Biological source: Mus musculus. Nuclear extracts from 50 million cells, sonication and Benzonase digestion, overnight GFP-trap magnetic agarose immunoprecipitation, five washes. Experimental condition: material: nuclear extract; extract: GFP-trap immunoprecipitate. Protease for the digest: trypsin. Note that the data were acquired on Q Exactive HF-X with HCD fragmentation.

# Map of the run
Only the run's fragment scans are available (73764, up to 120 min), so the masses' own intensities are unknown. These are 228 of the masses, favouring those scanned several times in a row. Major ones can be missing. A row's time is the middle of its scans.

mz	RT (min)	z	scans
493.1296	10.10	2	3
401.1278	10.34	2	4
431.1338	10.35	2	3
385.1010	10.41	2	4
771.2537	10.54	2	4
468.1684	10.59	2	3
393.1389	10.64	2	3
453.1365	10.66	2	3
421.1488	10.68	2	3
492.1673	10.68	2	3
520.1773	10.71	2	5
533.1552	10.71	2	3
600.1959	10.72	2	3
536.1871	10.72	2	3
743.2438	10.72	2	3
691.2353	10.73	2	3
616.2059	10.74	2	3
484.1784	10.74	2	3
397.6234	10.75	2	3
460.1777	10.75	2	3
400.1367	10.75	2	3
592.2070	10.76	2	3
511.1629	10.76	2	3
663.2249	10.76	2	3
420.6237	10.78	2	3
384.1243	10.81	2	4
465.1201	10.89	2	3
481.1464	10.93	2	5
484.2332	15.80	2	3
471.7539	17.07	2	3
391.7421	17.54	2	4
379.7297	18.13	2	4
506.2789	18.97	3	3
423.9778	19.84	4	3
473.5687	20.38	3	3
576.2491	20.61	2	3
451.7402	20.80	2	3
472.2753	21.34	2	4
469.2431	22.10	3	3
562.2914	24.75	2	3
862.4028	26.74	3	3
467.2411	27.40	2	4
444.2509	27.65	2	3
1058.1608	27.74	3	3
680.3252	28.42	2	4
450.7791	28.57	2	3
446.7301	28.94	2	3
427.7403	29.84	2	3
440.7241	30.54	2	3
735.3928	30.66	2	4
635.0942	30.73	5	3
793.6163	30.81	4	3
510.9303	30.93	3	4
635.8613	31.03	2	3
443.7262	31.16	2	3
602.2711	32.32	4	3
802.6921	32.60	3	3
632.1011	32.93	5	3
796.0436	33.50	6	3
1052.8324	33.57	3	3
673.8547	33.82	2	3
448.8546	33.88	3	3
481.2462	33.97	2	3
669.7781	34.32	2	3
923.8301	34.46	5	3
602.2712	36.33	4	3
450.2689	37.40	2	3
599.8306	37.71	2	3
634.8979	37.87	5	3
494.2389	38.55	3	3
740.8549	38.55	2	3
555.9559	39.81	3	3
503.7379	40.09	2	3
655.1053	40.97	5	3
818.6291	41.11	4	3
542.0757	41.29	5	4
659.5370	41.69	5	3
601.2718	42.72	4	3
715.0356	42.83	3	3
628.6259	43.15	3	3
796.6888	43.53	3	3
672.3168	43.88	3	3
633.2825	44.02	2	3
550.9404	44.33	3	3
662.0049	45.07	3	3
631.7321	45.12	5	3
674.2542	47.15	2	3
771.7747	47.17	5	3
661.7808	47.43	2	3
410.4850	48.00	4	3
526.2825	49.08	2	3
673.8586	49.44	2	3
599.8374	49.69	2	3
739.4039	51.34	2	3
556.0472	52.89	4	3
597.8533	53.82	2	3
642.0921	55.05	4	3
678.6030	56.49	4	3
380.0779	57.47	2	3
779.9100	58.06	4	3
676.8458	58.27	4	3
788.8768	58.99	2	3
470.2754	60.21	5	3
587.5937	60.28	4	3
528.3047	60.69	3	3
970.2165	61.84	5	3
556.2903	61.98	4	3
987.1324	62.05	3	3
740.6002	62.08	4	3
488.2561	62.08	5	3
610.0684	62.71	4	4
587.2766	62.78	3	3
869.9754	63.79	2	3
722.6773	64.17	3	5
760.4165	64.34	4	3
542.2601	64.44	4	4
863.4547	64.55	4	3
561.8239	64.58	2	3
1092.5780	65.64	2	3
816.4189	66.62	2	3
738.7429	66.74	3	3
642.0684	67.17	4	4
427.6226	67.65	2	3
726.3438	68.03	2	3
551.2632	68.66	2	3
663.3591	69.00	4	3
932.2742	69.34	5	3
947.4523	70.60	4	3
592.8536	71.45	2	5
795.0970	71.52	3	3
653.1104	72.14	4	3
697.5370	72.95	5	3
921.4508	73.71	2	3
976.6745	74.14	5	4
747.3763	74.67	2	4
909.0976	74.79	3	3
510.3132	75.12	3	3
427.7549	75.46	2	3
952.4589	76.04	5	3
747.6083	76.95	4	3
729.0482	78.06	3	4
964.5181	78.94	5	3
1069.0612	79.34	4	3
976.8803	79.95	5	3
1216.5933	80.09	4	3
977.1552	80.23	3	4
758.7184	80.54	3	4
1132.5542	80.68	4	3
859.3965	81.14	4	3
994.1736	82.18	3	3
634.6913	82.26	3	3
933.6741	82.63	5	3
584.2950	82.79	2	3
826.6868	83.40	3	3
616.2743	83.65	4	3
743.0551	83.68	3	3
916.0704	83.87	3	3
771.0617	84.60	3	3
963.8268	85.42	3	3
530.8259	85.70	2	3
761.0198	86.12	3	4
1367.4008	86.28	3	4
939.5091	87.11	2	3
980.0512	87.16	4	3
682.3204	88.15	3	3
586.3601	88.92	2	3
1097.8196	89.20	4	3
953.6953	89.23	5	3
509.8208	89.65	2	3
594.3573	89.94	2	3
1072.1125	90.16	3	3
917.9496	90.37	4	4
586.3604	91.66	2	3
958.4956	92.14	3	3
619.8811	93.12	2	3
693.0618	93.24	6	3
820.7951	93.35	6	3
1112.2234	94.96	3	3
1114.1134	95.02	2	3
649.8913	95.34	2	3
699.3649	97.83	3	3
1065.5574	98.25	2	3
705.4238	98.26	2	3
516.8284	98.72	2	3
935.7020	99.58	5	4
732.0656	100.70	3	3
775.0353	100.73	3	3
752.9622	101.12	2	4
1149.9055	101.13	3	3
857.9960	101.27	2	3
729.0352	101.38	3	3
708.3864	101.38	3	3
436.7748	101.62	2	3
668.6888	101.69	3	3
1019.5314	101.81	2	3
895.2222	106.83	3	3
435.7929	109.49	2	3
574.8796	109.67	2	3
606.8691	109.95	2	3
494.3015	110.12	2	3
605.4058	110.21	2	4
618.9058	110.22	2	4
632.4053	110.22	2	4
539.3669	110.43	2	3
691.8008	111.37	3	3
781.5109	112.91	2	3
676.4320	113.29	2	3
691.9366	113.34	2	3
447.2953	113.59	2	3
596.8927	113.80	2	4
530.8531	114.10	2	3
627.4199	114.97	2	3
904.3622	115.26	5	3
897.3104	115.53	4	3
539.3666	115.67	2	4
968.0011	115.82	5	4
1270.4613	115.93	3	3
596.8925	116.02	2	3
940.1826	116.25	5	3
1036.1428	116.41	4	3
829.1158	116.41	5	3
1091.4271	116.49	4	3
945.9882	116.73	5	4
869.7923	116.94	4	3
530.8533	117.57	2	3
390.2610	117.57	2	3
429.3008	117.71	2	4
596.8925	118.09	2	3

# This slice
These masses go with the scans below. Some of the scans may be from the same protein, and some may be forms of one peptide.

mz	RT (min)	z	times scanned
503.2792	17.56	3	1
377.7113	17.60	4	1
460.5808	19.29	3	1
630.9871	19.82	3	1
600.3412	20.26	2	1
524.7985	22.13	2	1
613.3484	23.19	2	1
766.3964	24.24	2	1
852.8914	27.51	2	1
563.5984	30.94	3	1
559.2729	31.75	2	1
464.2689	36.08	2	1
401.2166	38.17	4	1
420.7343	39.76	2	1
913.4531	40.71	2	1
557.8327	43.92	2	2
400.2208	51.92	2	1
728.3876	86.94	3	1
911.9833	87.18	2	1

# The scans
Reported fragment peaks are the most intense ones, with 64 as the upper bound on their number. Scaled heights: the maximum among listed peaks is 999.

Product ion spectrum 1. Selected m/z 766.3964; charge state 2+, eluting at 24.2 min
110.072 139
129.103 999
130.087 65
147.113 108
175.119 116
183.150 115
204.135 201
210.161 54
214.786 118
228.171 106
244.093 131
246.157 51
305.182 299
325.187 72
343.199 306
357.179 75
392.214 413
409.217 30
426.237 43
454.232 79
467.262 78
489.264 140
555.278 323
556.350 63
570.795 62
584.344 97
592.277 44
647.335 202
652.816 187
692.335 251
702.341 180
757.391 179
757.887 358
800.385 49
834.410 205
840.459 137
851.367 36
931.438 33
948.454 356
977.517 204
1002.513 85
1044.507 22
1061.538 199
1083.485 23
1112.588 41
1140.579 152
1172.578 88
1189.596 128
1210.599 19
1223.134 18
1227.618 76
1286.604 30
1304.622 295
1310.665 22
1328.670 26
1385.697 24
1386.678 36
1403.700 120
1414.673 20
Potential peptides:
  KVDQLNAAHYSTGK (0.99)
Protein: RING-type E3 ubiquitin-protein ligase PPIL2 (Ppil2, Q9D787)
Peak assignments: 147.113 -> y1, 204.135 -> y2, 305.182 -> y3, 392.214 -> y4, 555.278 -> y5, 692.335 -> y6, 834.410 -> y8, 948.454 -> y9, 1061.538 -> y10, 1189.596 -> y11, 1304.622 -> y12, 652.816 -> y12^2+, 1403.700 -> y13, 702.341 -> y13^2+, 228.171 -> b2, 343.199 -> b3, 584.344 -> b5, 840.459 -> b8, 977.517 -> b9, 489.264 -> b9^2+, 1140.579 -> b10, 570.795 -> b10^2+, 1227.618 -> b11, 1328.670 -> b12, 1385.697 -> b13, 129.103 -> y1-H2O, 130.087 -> y1-NH3, 931.438 -> y9-NH3, 1044.507 -> y10-NH3, 1172.578 -> y11-NH3, 1286.604 -> y12-H2O, 1386.678 -> y13-NH3, 210.161 -> b2-H2O, 325.187 -> b3-H2O, 454.232 -> b4-NH3, 1210.599 -> b11-NH3, 1310.665 -> b12-H2O, 556.350 -> a5, 1112.588 -> a10, 757.391 -> precursor-H2O^2+, 757.887 -> precursor-NH3^2+, 244.093 -> int DQ, 357.179 -> int DQL, 110.072 -> imm H

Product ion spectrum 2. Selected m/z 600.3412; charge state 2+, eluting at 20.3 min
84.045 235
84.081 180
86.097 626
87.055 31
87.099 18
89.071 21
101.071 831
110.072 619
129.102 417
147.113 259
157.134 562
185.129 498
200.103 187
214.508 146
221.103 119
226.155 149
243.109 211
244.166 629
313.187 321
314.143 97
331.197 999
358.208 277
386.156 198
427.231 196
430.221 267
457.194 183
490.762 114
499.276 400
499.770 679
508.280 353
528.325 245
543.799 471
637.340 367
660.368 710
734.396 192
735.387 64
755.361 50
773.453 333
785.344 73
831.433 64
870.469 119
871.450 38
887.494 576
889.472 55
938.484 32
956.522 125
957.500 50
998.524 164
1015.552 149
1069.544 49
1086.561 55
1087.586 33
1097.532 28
Potential peptides:
  LAQNLSSKNPK (0.99)
Protein: RecQ-like DNA helicase BLM (Blm, O88700)
Peak assignments: 147.113 -> y1, 244.166 -> y2, 358.208 -> y3, 660.368 -> y6, 773.453 -> y7, 887.494 -> y8, 1015.552 -> y9, 508.280 -> y9^2+, 543.799 -> y10^2+, 185.129 -> b2, 313.187 -> b3, 427.231 -> b4, 956.522 -> b9, 129.102 -> y1-H2O, 226.155 -> y2-H2O, 870.469 -> y8-NH3, 998.524 -> y9-NH3, 499.276 -> y9-H2O^2+, 499.770 -> y9-NH3^2+, 157.134 -> a2, 200.103 -> int AQ, 243.109 -> int QN, 84.045 -> imm Q-NH3, 84.081 -> imm K-NH3, 86.097 -> imm L/I, 87.055 -> imm N, 101.071 -> imm Q, 87.099 -> imm L/I 13C

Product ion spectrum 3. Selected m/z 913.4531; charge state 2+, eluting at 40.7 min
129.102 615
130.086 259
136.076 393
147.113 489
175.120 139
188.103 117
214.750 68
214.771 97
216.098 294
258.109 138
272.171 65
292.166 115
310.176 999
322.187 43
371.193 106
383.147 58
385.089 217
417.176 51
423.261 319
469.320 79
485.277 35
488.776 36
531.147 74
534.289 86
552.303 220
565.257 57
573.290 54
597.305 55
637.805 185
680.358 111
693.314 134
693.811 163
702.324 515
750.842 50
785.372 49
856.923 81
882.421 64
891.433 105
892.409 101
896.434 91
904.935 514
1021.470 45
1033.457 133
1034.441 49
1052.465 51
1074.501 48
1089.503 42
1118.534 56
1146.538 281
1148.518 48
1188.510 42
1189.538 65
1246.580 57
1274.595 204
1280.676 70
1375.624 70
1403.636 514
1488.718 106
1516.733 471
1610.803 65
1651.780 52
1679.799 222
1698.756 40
Potential peptides:
  NTNSETRETLQELYK (0.99)
Protein: RING-type E3 ubiquitin-protein ligase PPIL2 (Ppil2, Q9D787)
Peak assignments: 147.113 -> y1, 310.176 -> y2, 423.261 -> y3, 552.303 -> y4, 680.358 -> y5, 1280.676 -> y10, 1610.803 -> y13, 216.098 -> b2, 417.176 -> b4, 1033.457 -> b9, 1146.538 -> b10, 1274.595 -> b11, 637.805 -> b11^2+, 1403.636 -> b12, 702.324 -> b12^2+, 1516.733 -> b13, 1679.799 -> b14, 129.102 -> y1-H2O, 130.086 -> y1-NH3, 292.166 -> y2-H2O, 534.289 -> y4-H2O, 565.257 -> b10-NH3^2+, 693.314 -> b12-H2O^2+, 693.811 -> b12-NH3^2+, 188.103 -> a2, 904.935 -> precursor-NH3^2+, 258.109 -> int QE, 371.193 -> int LQE, 136.076 -> imm Y

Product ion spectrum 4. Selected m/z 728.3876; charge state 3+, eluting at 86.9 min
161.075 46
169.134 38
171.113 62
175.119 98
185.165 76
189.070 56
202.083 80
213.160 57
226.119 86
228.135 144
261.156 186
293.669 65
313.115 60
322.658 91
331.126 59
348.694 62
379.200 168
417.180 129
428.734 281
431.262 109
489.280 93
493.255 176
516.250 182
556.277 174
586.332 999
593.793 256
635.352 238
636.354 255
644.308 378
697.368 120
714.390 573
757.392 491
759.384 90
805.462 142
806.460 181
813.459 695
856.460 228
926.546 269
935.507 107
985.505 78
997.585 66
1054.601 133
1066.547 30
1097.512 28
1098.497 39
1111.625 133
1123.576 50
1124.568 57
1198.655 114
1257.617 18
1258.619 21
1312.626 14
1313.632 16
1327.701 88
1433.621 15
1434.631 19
Potential peptides:
  LPLDFSNTPSRVENANLPAK (0.40)
Protein: Nhs protein (Nhs, B7ZWM3), if the peptide is right
Peak assignments: 856.460 -> y8, 428.734 -> y8^2+, 1111.625 -> y10, 1198.655 -> y11, 586.332 -> b5, 985.505 -> b9, 1327.701 -> b12

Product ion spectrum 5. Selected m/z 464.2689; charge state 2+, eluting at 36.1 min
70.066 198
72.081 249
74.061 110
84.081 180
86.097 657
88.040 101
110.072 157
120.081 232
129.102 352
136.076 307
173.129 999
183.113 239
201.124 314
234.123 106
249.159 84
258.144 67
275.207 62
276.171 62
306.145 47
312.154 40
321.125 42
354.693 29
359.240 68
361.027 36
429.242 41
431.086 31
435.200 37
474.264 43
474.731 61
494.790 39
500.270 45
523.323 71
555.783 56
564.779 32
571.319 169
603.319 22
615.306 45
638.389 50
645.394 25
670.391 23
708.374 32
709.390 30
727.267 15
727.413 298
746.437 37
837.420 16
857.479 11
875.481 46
Potential peptides:
  SLGFTFKK (0.95)
Protein: RecQ-like DNA helicase BLM (Blm, O88700)
Peak assignments: 275.207 -> y2, 523.323 -> y4, 670.391 -> y5, 727.413 -> y6, 201.124 -> b2, 258.144 -> b3, 129.102 -> y1-H2O, 183.113 -> b2-H2O, 173.129 -> a2, 276.171 -> int FK, 306.145 -> int GFT, 74.061 -> imm T, 84.081 -> imm K-NH3, 86.097 -> imm L/I, 120.081 -> imm F
Probably co-isolated: NFYQEHPDLAR/3 at m/z 463.89, with 359.240 -> y3, 474.264 -> y4, 571.319 -> y5, 708.374 -> y6, 837.420 -> y7

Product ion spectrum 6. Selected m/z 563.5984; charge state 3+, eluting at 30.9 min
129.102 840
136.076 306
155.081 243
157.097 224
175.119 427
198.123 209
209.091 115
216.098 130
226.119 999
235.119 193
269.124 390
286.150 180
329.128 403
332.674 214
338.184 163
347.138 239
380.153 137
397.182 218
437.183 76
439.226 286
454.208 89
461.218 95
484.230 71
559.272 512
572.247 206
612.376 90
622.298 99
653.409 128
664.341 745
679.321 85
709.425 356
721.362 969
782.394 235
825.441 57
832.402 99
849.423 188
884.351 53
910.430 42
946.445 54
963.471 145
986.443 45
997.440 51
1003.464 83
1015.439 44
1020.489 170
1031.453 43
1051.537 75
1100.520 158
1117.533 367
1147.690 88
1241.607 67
Potential peptides:
  MSQPQPGNQGPQTYR (0.99)
Protein: RING-type E3 ubiquitin-protein ligase PPIL2 (Ppil2, Q9D787)
Peak assignments: 175.119 -> y1, 338.184 -> y2, 439.226 -> y3, 664.341 -> y5, 332.674 -> y5^2+, 721.362 -> y6, 849.423 -> y7, 963.471 -> y8, 1020.489 -> y9, 1117.533 -> y10, 559.272 -> y10^2+, 347.138 -> b3, 572.247 -> b5, 832.402 -> y7-NH3, 946.445 -> y8-NH3, 1003.464 -> y9-NH3, 1100.520 -> y10-NH3, 329.128 -> b3-H2O, 155.081 -> int PG, 198.123 -> int QP-CO, 216.098 -> int SQ, 226.119 -> int QP, 269.124 -> int PGN, 397.182 -> int QPGN, 454.208 -> int PGNQG, 622.298 -> int PQPGNQ, 136.076 -> imm Y

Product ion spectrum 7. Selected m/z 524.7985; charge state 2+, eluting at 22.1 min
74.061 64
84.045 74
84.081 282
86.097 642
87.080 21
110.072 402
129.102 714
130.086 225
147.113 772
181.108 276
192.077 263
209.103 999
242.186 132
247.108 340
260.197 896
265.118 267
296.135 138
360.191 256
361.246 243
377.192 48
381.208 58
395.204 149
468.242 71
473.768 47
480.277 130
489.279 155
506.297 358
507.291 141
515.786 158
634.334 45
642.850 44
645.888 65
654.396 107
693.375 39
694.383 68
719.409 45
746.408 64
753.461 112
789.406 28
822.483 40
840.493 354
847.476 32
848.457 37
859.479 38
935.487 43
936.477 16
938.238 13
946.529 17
Potential peptides:
  AHSVLSGHLK (0.99)
Protein: RecQ-like DNA helicase BLM (Blm, O88700)
Peak assignments: 147.113 -> y1, 260.197 -> y2, 654.396 -> y6, 753.461 -> y7, 840.493 -> y8, 489.279 -> y9^2+, 209.103 -> b2, 296.135 -> b3, 395.204 -> b4, 789.406 -> b8, 129.102 -> y1-H2O, 130.086 -> y1-NH3, 242.186 -> y2-H2O, 822.483 -> y8-H2O, 480.277 -> y9-H2O^2+, 377.192 -> b4-H2O, 634.334 -> b7-H2O, 181.108 -> a2, 84.081 -> imm K-NH3, 86.097 -> imm L/I, 110.072 -> imm H

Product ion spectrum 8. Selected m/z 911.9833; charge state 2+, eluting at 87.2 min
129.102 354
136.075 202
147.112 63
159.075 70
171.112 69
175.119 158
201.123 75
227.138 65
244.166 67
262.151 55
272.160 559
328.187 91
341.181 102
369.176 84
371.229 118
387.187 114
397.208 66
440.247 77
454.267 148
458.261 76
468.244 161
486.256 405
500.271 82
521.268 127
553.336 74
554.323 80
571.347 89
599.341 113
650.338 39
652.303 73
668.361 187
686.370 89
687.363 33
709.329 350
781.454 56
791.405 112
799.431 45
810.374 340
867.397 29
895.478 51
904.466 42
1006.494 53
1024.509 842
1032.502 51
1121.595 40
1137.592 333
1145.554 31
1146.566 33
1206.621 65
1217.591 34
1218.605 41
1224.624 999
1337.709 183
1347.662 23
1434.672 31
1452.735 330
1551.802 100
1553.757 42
Potential peptides:
  TGIVDISILTTGMSATSR (0.99)
Protein: DNA replication licensing factor MCM4 (Mcm4, P49717)
Peak assignments: 175.119 -> y1, 262.151 -> y2, 521.268 -> y5, 652.303 -> y6, 709.329 -> y7, 810.374 -> y8, 1024.509 -> y10, 1137.592 -> y11, 1224.624 -> y12, 1337.709 -> y13, 1452.735 -> y14, 1551.802 -> y15, 159.075 -> b2, 272.160 -> b3, 371.229 -> b4, 486.256 -> b5, 599.341 -> b6, 686.370 -> b7, 1006.494 -> y10-H2O, 1206.621 -> y12-H2O, 468.244 -> b5-H2O, 668.361 -> b7-H2O, 244.166 -> a3, 458.261 -> a5, 571.347 -> a6, 171.112 -> int GI, 201.123 -> int IS, 328.187 -> int IVD

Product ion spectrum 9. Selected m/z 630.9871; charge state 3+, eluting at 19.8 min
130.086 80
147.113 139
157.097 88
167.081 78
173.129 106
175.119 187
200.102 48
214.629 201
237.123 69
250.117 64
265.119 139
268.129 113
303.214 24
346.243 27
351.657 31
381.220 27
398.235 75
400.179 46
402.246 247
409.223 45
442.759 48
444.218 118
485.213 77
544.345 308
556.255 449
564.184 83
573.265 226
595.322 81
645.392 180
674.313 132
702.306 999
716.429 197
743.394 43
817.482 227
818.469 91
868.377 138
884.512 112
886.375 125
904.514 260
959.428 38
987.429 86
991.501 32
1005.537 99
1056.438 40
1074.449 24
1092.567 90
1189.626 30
Potential peptides:
  RSAEEEPSTSTATPTAKK (0.99)
Protein: RING-type E3 ubiquitin-protein ligase PPIL2 (Ppil2, Q9D787)
Peak assignments: 147.113 -> y1, 346.243 -> y3, 544.345 -> y5, 645.392 -> y6, 716.429 -> y7, 817.482 -> y8, 904.514 -> y9, 1189.626 -> y12, 595.322 -> y12^2+, 444.218 -> b4, 573.265 -> b5, 702.306 -> b6, 351.657 -> b6^2+, 400.179 -> b7^2+, 886.375 -> b8, 987.429 -> b9, 1074.449 -> b10, 674.313 -> b13^2+, 130.086 -> y1-NH3, 868.377 -> b8-H2O, 485.213 -> b9-H2O^2+, 1056.438 -> b10-H2O

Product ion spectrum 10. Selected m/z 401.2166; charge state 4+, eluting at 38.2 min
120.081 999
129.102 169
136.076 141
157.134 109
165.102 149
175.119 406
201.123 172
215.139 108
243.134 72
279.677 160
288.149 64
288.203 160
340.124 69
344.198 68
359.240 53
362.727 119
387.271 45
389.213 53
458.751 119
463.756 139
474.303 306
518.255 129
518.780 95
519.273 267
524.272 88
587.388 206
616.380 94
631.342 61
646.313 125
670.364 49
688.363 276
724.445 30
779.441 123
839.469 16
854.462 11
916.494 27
Potential peptides:
  LQEALMHYKEAIR (0.98)
Protein: UDP-N-acetylglucosamine--peptide N-acetylglucosaminyltransferase 110 kDa subunit (Ogt, Q8CGY8)
Peak assignments: 175.119 -> y1, 288.203 -> y2, 359.240 -> y3, 616.380 -> y5, 779.441 -> y6, 916.494 -> y7, 458.751 -> y7^2+, 524.272 -> y8^2+, 136.076 -> imm Y

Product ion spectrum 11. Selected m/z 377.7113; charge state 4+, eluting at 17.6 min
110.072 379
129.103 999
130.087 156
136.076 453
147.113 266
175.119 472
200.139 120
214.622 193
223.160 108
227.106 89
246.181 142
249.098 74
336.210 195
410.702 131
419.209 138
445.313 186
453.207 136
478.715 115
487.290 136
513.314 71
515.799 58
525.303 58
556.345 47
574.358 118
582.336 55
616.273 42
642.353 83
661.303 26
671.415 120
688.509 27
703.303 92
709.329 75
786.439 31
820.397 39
Potential peptides:
  KTQHQVDPEAKVK (0.99)
Protein: RING-type E3 ubiquitin-protein ligase PPIL2 (Ppil2, Q9D787)
Peak assignments: 147.113 -> y1, 246.181 -> y2, 445.313 -> y4, 223.160 -> y4^2+, 574.358 -> y5, 671.415 -> y6, 336.210 -> y6^2+, 786.439 -> y7, 419.209 -> b7^2+, 129.103 -> y1-H2O, 130.087 -> y1-NH3, 556.345 -> y5-H2O, 820.397 -> b7-NH3, 410.702 -> b7-NH3^2+, 525.303 -> int PEAKV, 110.072 -> imm H

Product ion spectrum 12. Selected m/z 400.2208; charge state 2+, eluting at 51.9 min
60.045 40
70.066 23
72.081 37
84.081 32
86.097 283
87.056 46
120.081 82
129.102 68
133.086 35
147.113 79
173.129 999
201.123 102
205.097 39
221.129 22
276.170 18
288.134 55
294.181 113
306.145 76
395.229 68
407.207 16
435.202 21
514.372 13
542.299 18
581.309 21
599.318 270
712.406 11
Compared with scan 5, the neutral mass is about 128.10 Da lighter. Recurring here: scan 5's b2. Shifted by that mass: that scan's y2 to 147.113 (y1 here), y4 to 395.229 (y3 here), y5 to 542.299 (y4 here), y6 to 599.318 (y5 here).
Potential peptides:
  SLGFTFK (0.99)
Protein: RecQ-like DNA helicase BLM (Blm, O88700)
Peak assignments: 147.113 -> y1, 294.181 -> y2, 395.229 -> y3, 542.299 -> y4, 599.318 -> y5, 712.406 -> y6, 201.123 -> b2, 129.102 -> y1-H2O, 276.170 -> y2-H2O, 581.309 -> y5-H2O, 60.045 -> a1, 173.129 -> a2, 205.097 -> int GF, 288.134 -> int GFT-H2O, 306.145 -> int GFT, 84.081 -> imm K-NH3, 86.097 -> imm L/I, 120.081 -> imm F

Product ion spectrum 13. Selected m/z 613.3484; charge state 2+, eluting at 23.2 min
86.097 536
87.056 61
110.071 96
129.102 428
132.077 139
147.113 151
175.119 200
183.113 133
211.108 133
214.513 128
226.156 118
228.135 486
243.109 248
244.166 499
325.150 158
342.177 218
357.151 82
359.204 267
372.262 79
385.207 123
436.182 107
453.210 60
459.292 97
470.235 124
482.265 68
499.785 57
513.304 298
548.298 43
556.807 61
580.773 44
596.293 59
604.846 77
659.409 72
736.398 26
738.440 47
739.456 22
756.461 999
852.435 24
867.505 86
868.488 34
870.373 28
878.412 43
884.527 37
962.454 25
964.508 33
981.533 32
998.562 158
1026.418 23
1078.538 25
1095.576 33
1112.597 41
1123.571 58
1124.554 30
Potential peptides:
  LNNQPSLSKPK (0.99)
Protein: RecQ-like DNA helicase BLM (Blm, O88700)
Peak assignments: 147.113 -> y1, 244.166 -> y2, 372.262 -> y3, 459.292 -> y4, 659.409 -> y6, 756.461 -> y7, 884.527 -> y8, 998.562 -> y9, 499.785 -> y9^2+, 1112.597 -> y10, 556.807 -> y10^2+, 228.135 -> b2, 342.177 -> b3, 470.235 -> b4, 129.102 -> y1-H2O, 226.156 -> y2-H2O, 981.533 -> y9-NH3, 1095.576 -> y10-NH3, 548.298 -> y10-NH3^2+, 211.108 -> b2-NH3, 325.150 -> b3-NH3, 453.210 -> b4-NH3, 243.109 -> int NQ, 357.151 -> int NNQ, 385.207 -> int PSLS, 513.304 -> int PSLSK, 86.097 -> imm L/I, 87.056 -> imm N

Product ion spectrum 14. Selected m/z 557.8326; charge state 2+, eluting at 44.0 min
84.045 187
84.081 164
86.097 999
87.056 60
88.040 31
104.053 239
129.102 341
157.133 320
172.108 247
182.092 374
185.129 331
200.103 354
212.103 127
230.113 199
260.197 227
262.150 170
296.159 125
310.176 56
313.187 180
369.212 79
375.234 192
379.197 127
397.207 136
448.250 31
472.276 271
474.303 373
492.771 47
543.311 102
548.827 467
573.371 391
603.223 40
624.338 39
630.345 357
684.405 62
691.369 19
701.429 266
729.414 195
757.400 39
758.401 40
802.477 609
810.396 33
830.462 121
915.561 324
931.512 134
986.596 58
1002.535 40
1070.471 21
Potential peptides:
  QAITQVVISR (0.99)
Protein: Sideroflexin-1 (Sfxn1, Q99JR1)
Peak assignments: 262.150 -> y2, 375.234 -> y3, 474.303 -> y4, 573.371 -> y5, 701.429 -> y6, 802.477 -> y7, 915.561 -> y8, 986.596 -> y9, 200.103 -> b2, 313.187 -> b3, 684.405 -> y6-NH3, 182.092 -> b2-H2O, 296.159 -> b3-NH3, 397.207 -> b4-NH3, 624.338 -> b6-NH3, 172.108 -> a2, 548.827 -> precursor-H2O^2+, 157.133 -> int AI-CO, 185.129 -> int AI, 212.103 -> int TQ-H2O, 230.113 -> int TQ, 84.045 -> imm Q-NH3, 86.097 -> imm L/I

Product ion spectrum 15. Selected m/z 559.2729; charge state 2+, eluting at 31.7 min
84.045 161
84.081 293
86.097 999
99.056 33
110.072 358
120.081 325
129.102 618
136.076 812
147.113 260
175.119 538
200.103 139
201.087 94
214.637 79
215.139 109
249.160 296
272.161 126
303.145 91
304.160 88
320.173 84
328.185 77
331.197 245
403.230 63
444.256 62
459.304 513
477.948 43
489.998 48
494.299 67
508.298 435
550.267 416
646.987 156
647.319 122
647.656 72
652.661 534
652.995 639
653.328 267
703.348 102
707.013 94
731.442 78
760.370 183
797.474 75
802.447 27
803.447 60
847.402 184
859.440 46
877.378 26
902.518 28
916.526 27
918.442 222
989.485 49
Potential peptides:
  QAASGWNVER (0.99)
Protein: RecQ-like DNA helicase BLM (Blm, O88700)
Peak assignments: 175.119 -> y1, 304.160 -> y2, 403.230 -> y3, 703.348 -> y5, 760.370 -> y6, 847.402 -> y7, 918.442 -> y8, 989.485 -> y9, 200.103 -> b2, 550.267 -> precursor-H2O^2+, 84.045 -> imm E-H2O

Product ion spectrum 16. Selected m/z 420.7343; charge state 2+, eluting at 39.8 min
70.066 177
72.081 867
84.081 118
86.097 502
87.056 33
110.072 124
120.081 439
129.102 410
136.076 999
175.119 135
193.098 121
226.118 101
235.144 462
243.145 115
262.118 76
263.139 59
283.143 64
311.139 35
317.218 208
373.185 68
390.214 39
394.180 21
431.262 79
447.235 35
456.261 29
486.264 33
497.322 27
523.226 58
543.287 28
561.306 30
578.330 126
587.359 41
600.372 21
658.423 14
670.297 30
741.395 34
Potential peptides:
  VYFNKGL (0.98)
Protein: Sideroflexin-1 (Sfxn1, Q99JR1) (or a close relative)
Peak assignments: 317.218 -> y3, 431.262 -> y4, 578.330 -> y5, 741.395 -> y6, 263.139 -> b2, 561.306 -> y5-NH3, 235.144 -> a2, 243.145 -> int NK, 262.118 -> int FN, 283.143 -> int YF-CO, 311.139 -> int YF, 390.214 -> int FNK, 447.235 -> int FNKG, 72.081 -> imm V, 84.081 -> imm K-NH3, 86.097 -> imm L/I, 87.056 -> imm N, 120.081 -> imm F, 136.076 -> imm Y

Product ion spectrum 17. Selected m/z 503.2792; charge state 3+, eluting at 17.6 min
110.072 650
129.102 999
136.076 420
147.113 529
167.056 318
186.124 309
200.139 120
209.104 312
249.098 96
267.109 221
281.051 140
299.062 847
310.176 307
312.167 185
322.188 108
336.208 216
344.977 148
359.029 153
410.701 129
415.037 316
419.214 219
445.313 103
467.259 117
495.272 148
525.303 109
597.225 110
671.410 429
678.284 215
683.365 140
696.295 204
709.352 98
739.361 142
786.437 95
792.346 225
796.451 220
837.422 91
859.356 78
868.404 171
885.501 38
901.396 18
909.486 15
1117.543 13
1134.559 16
Same neutral mass as scan 11, in a different charge state and at about the same time. Recurring here: that scan's b7^2+, y1, y4, y6, y6^2+ and y7.
Potential peptides:
  KTQHQVDPEAKVK (0.99)
Protein: RING-type E3 ubiquitin-protein ligase PPIL2 (Ppil2, Q9D787)
Peak assignments: 147.113 -> y1, 445.313 -> y4, 671.410 -> y6, 336.208 -> y6^2+, 786.437 -> y7, 885.501 -> y8, 495.272 -> b4, 312.167 -> b5^2+, 837.422 -> b7, 419.214 -> b7^2+, 1134.559 -> b10, 129.102 -> y1-H2O, 410.701 -> b7-NH3^2+, 525.303 -> int PEAKV, 110.072 -> imm H
Probably co-isolated: HENESVYK/2 at m/z 503.24, with 267.109 -> b2, 310.176 -> y2, 597.225 -> b5, 696.295 -> b6, 739.361 -> y6, 859.356 -> b7, 868.404 -> y7

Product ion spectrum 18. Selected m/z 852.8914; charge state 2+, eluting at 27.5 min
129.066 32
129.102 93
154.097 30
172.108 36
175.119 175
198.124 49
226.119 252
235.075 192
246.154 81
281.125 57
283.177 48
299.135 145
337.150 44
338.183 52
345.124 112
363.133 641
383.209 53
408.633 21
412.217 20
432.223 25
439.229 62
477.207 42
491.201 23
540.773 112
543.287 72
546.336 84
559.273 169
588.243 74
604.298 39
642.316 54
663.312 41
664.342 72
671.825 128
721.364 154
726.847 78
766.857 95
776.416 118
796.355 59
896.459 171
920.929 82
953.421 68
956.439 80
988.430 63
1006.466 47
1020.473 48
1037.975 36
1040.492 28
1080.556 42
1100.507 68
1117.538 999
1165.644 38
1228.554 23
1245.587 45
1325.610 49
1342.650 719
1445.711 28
Relative to scan 6, the neutral mass is about 15.99 Da heavier. Recurring here: that scan's y1, y2, y3, y5, y6, y10 and y10^2+. Moved by the same mass: scan 6's b3 to 363.133, b5 to 588.243.
Potential peptides:
  M[+15.9949]SQPQPGNQGPQTYR (0.99)
Protein: RING-type E3 ubiquitin-protein ligase PPIL2 (Ppil2, Q9D787)
Peak assignments: 175.119 -> y1, 338.183 -> y2, 439.229 -> y3, 664.342 -> y5, 721.364 -> y6, 1117.538 -> y10, 559.273 -> y10^2+, 1245.587 -> y11, 1342.650 -> y12, 671.825 -> y12^2+, 235.075 -> b2, 363.133 -> b3, 588.243 -> b5, 1100.507 -> y10-NH3, 1325.610 -> y12-NH3, 663.312 -> y12-NH3^2+, 726.847 -> y13-H2O^2+, 299.135 -> b3-CH4SO, 345.124 -> b3-H2O, 198.124 -> int QP-CO, 226.119 -> int QP

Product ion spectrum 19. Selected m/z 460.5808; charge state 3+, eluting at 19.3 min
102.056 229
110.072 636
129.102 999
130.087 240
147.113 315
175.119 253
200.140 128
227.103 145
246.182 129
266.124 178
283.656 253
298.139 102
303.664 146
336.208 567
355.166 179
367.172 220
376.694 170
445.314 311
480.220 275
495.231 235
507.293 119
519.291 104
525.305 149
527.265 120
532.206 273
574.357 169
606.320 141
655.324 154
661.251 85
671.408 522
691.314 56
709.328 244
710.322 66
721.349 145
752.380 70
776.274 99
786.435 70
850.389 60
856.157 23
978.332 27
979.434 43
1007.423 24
Against scan 17, this peptide measures about 128.10 Da lighter. Shared peaks include that scan's y1, y4, y6, y6^2+ and y7. Moved by the same mass, divided by the ion's charge: that scan's b4 to 367.172 (b3 here), b7 to 709.328 (b6 here), b7^2+ to 355.166 (b6^2+ here).
Potential peptides:
  TQHQVDPEAKVK (0.99)
Protein: RING-type E3 ubiquitin-protein ligase PPIL2 (Ppil2, Q9D787)
Peak assignments: 147.113 -> y1, 246.182 -> y2, 445.314 -> y4, 574.357 -> y5, 671.408 -> y6, 336.208 -> y6^2+, 786.435 -> y7, 367.172 -> b3, 495.231 -> b4, 709.328 -> b6, 355.166 -> b6^2+, 129.102 -> y1-H2O, 130.087 -> y1-NH3, 691.314 -> b6-H2O, 200.140 -> int AK, 227.103 -> int PE, 266.124 -> int QH, 298.139 -> int PEA, 480.220 -> int HQVD, 525.305 -> int PEAKV, 102.056 -> imm E, 110.072 -> imm H

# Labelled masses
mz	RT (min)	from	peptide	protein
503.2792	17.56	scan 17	KTQHQVDPEAKVK	Ppil2
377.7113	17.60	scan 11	KTQHQVDPEAKVK	Ppil2
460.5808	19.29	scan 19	TQHQVDPEAKVK	Ppil2
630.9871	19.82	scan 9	RSAEEEPSTSTATPTAKK	Ppil2
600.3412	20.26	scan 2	LAQNLSSKNPK	Blm
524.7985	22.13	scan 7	AHSVLSGHLK	Blm
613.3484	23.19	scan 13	LNNQPSLSKPK	Blm
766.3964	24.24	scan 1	KVDQLNAAHYSTGK	Ppil2
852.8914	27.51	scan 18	M[+15.9949]SQPQPGNQGPQTYR	Ppil2
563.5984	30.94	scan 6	MSQPQPGNQGPQTYR	Ppil2
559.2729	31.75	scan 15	QAASGWNVER	Blm
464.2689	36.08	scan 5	SLGFTFKK	Blm
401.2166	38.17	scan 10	LQEALMHYKEAIR	Ogt
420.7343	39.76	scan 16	VYFNKGL	Sfxn1 (or a close relative)
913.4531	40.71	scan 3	NTNSETRETLQELYK	Ppil2
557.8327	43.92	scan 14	QAITQVVISR	Sfxn1
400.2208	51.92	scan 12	SLGFTFK	Blm
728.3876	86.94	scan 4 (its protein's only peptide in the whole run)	LPLDFSNTPSRVENANLPAK (only a guess)	Nhs, if the peptide is right (rests on one peptide)
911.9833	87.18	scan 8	TGIVDISILTTGMSATSR	Mcm4

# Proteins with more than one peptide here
- Scans 1, 3, 6, 9, 11, 17, 18 and 19: 6 peptides of RING-type E3 ubiquitin-protein ligase PPIL2 (Ppil2, Q9D787). These scans cover residues 199-213, 232-245, 451-478 and 492-509 of its 521 residues.
- Scans 2, 5, 7, 12, 13 and 15: 6 peptides of RecQ-like DNA helicase BLM (Blm, O88700). These scans cover residues 21-39, 541-550, 638-648 and 1182-1191 of its 1416 residues.
- Scans 14 and 16: 2 peptides of Sideroflexin-1 (Sfxn1, Q99JR1). These scans cover residues 224-233 and 316-322 of its 322 residues. 1 of the peptides could also come from a close relative.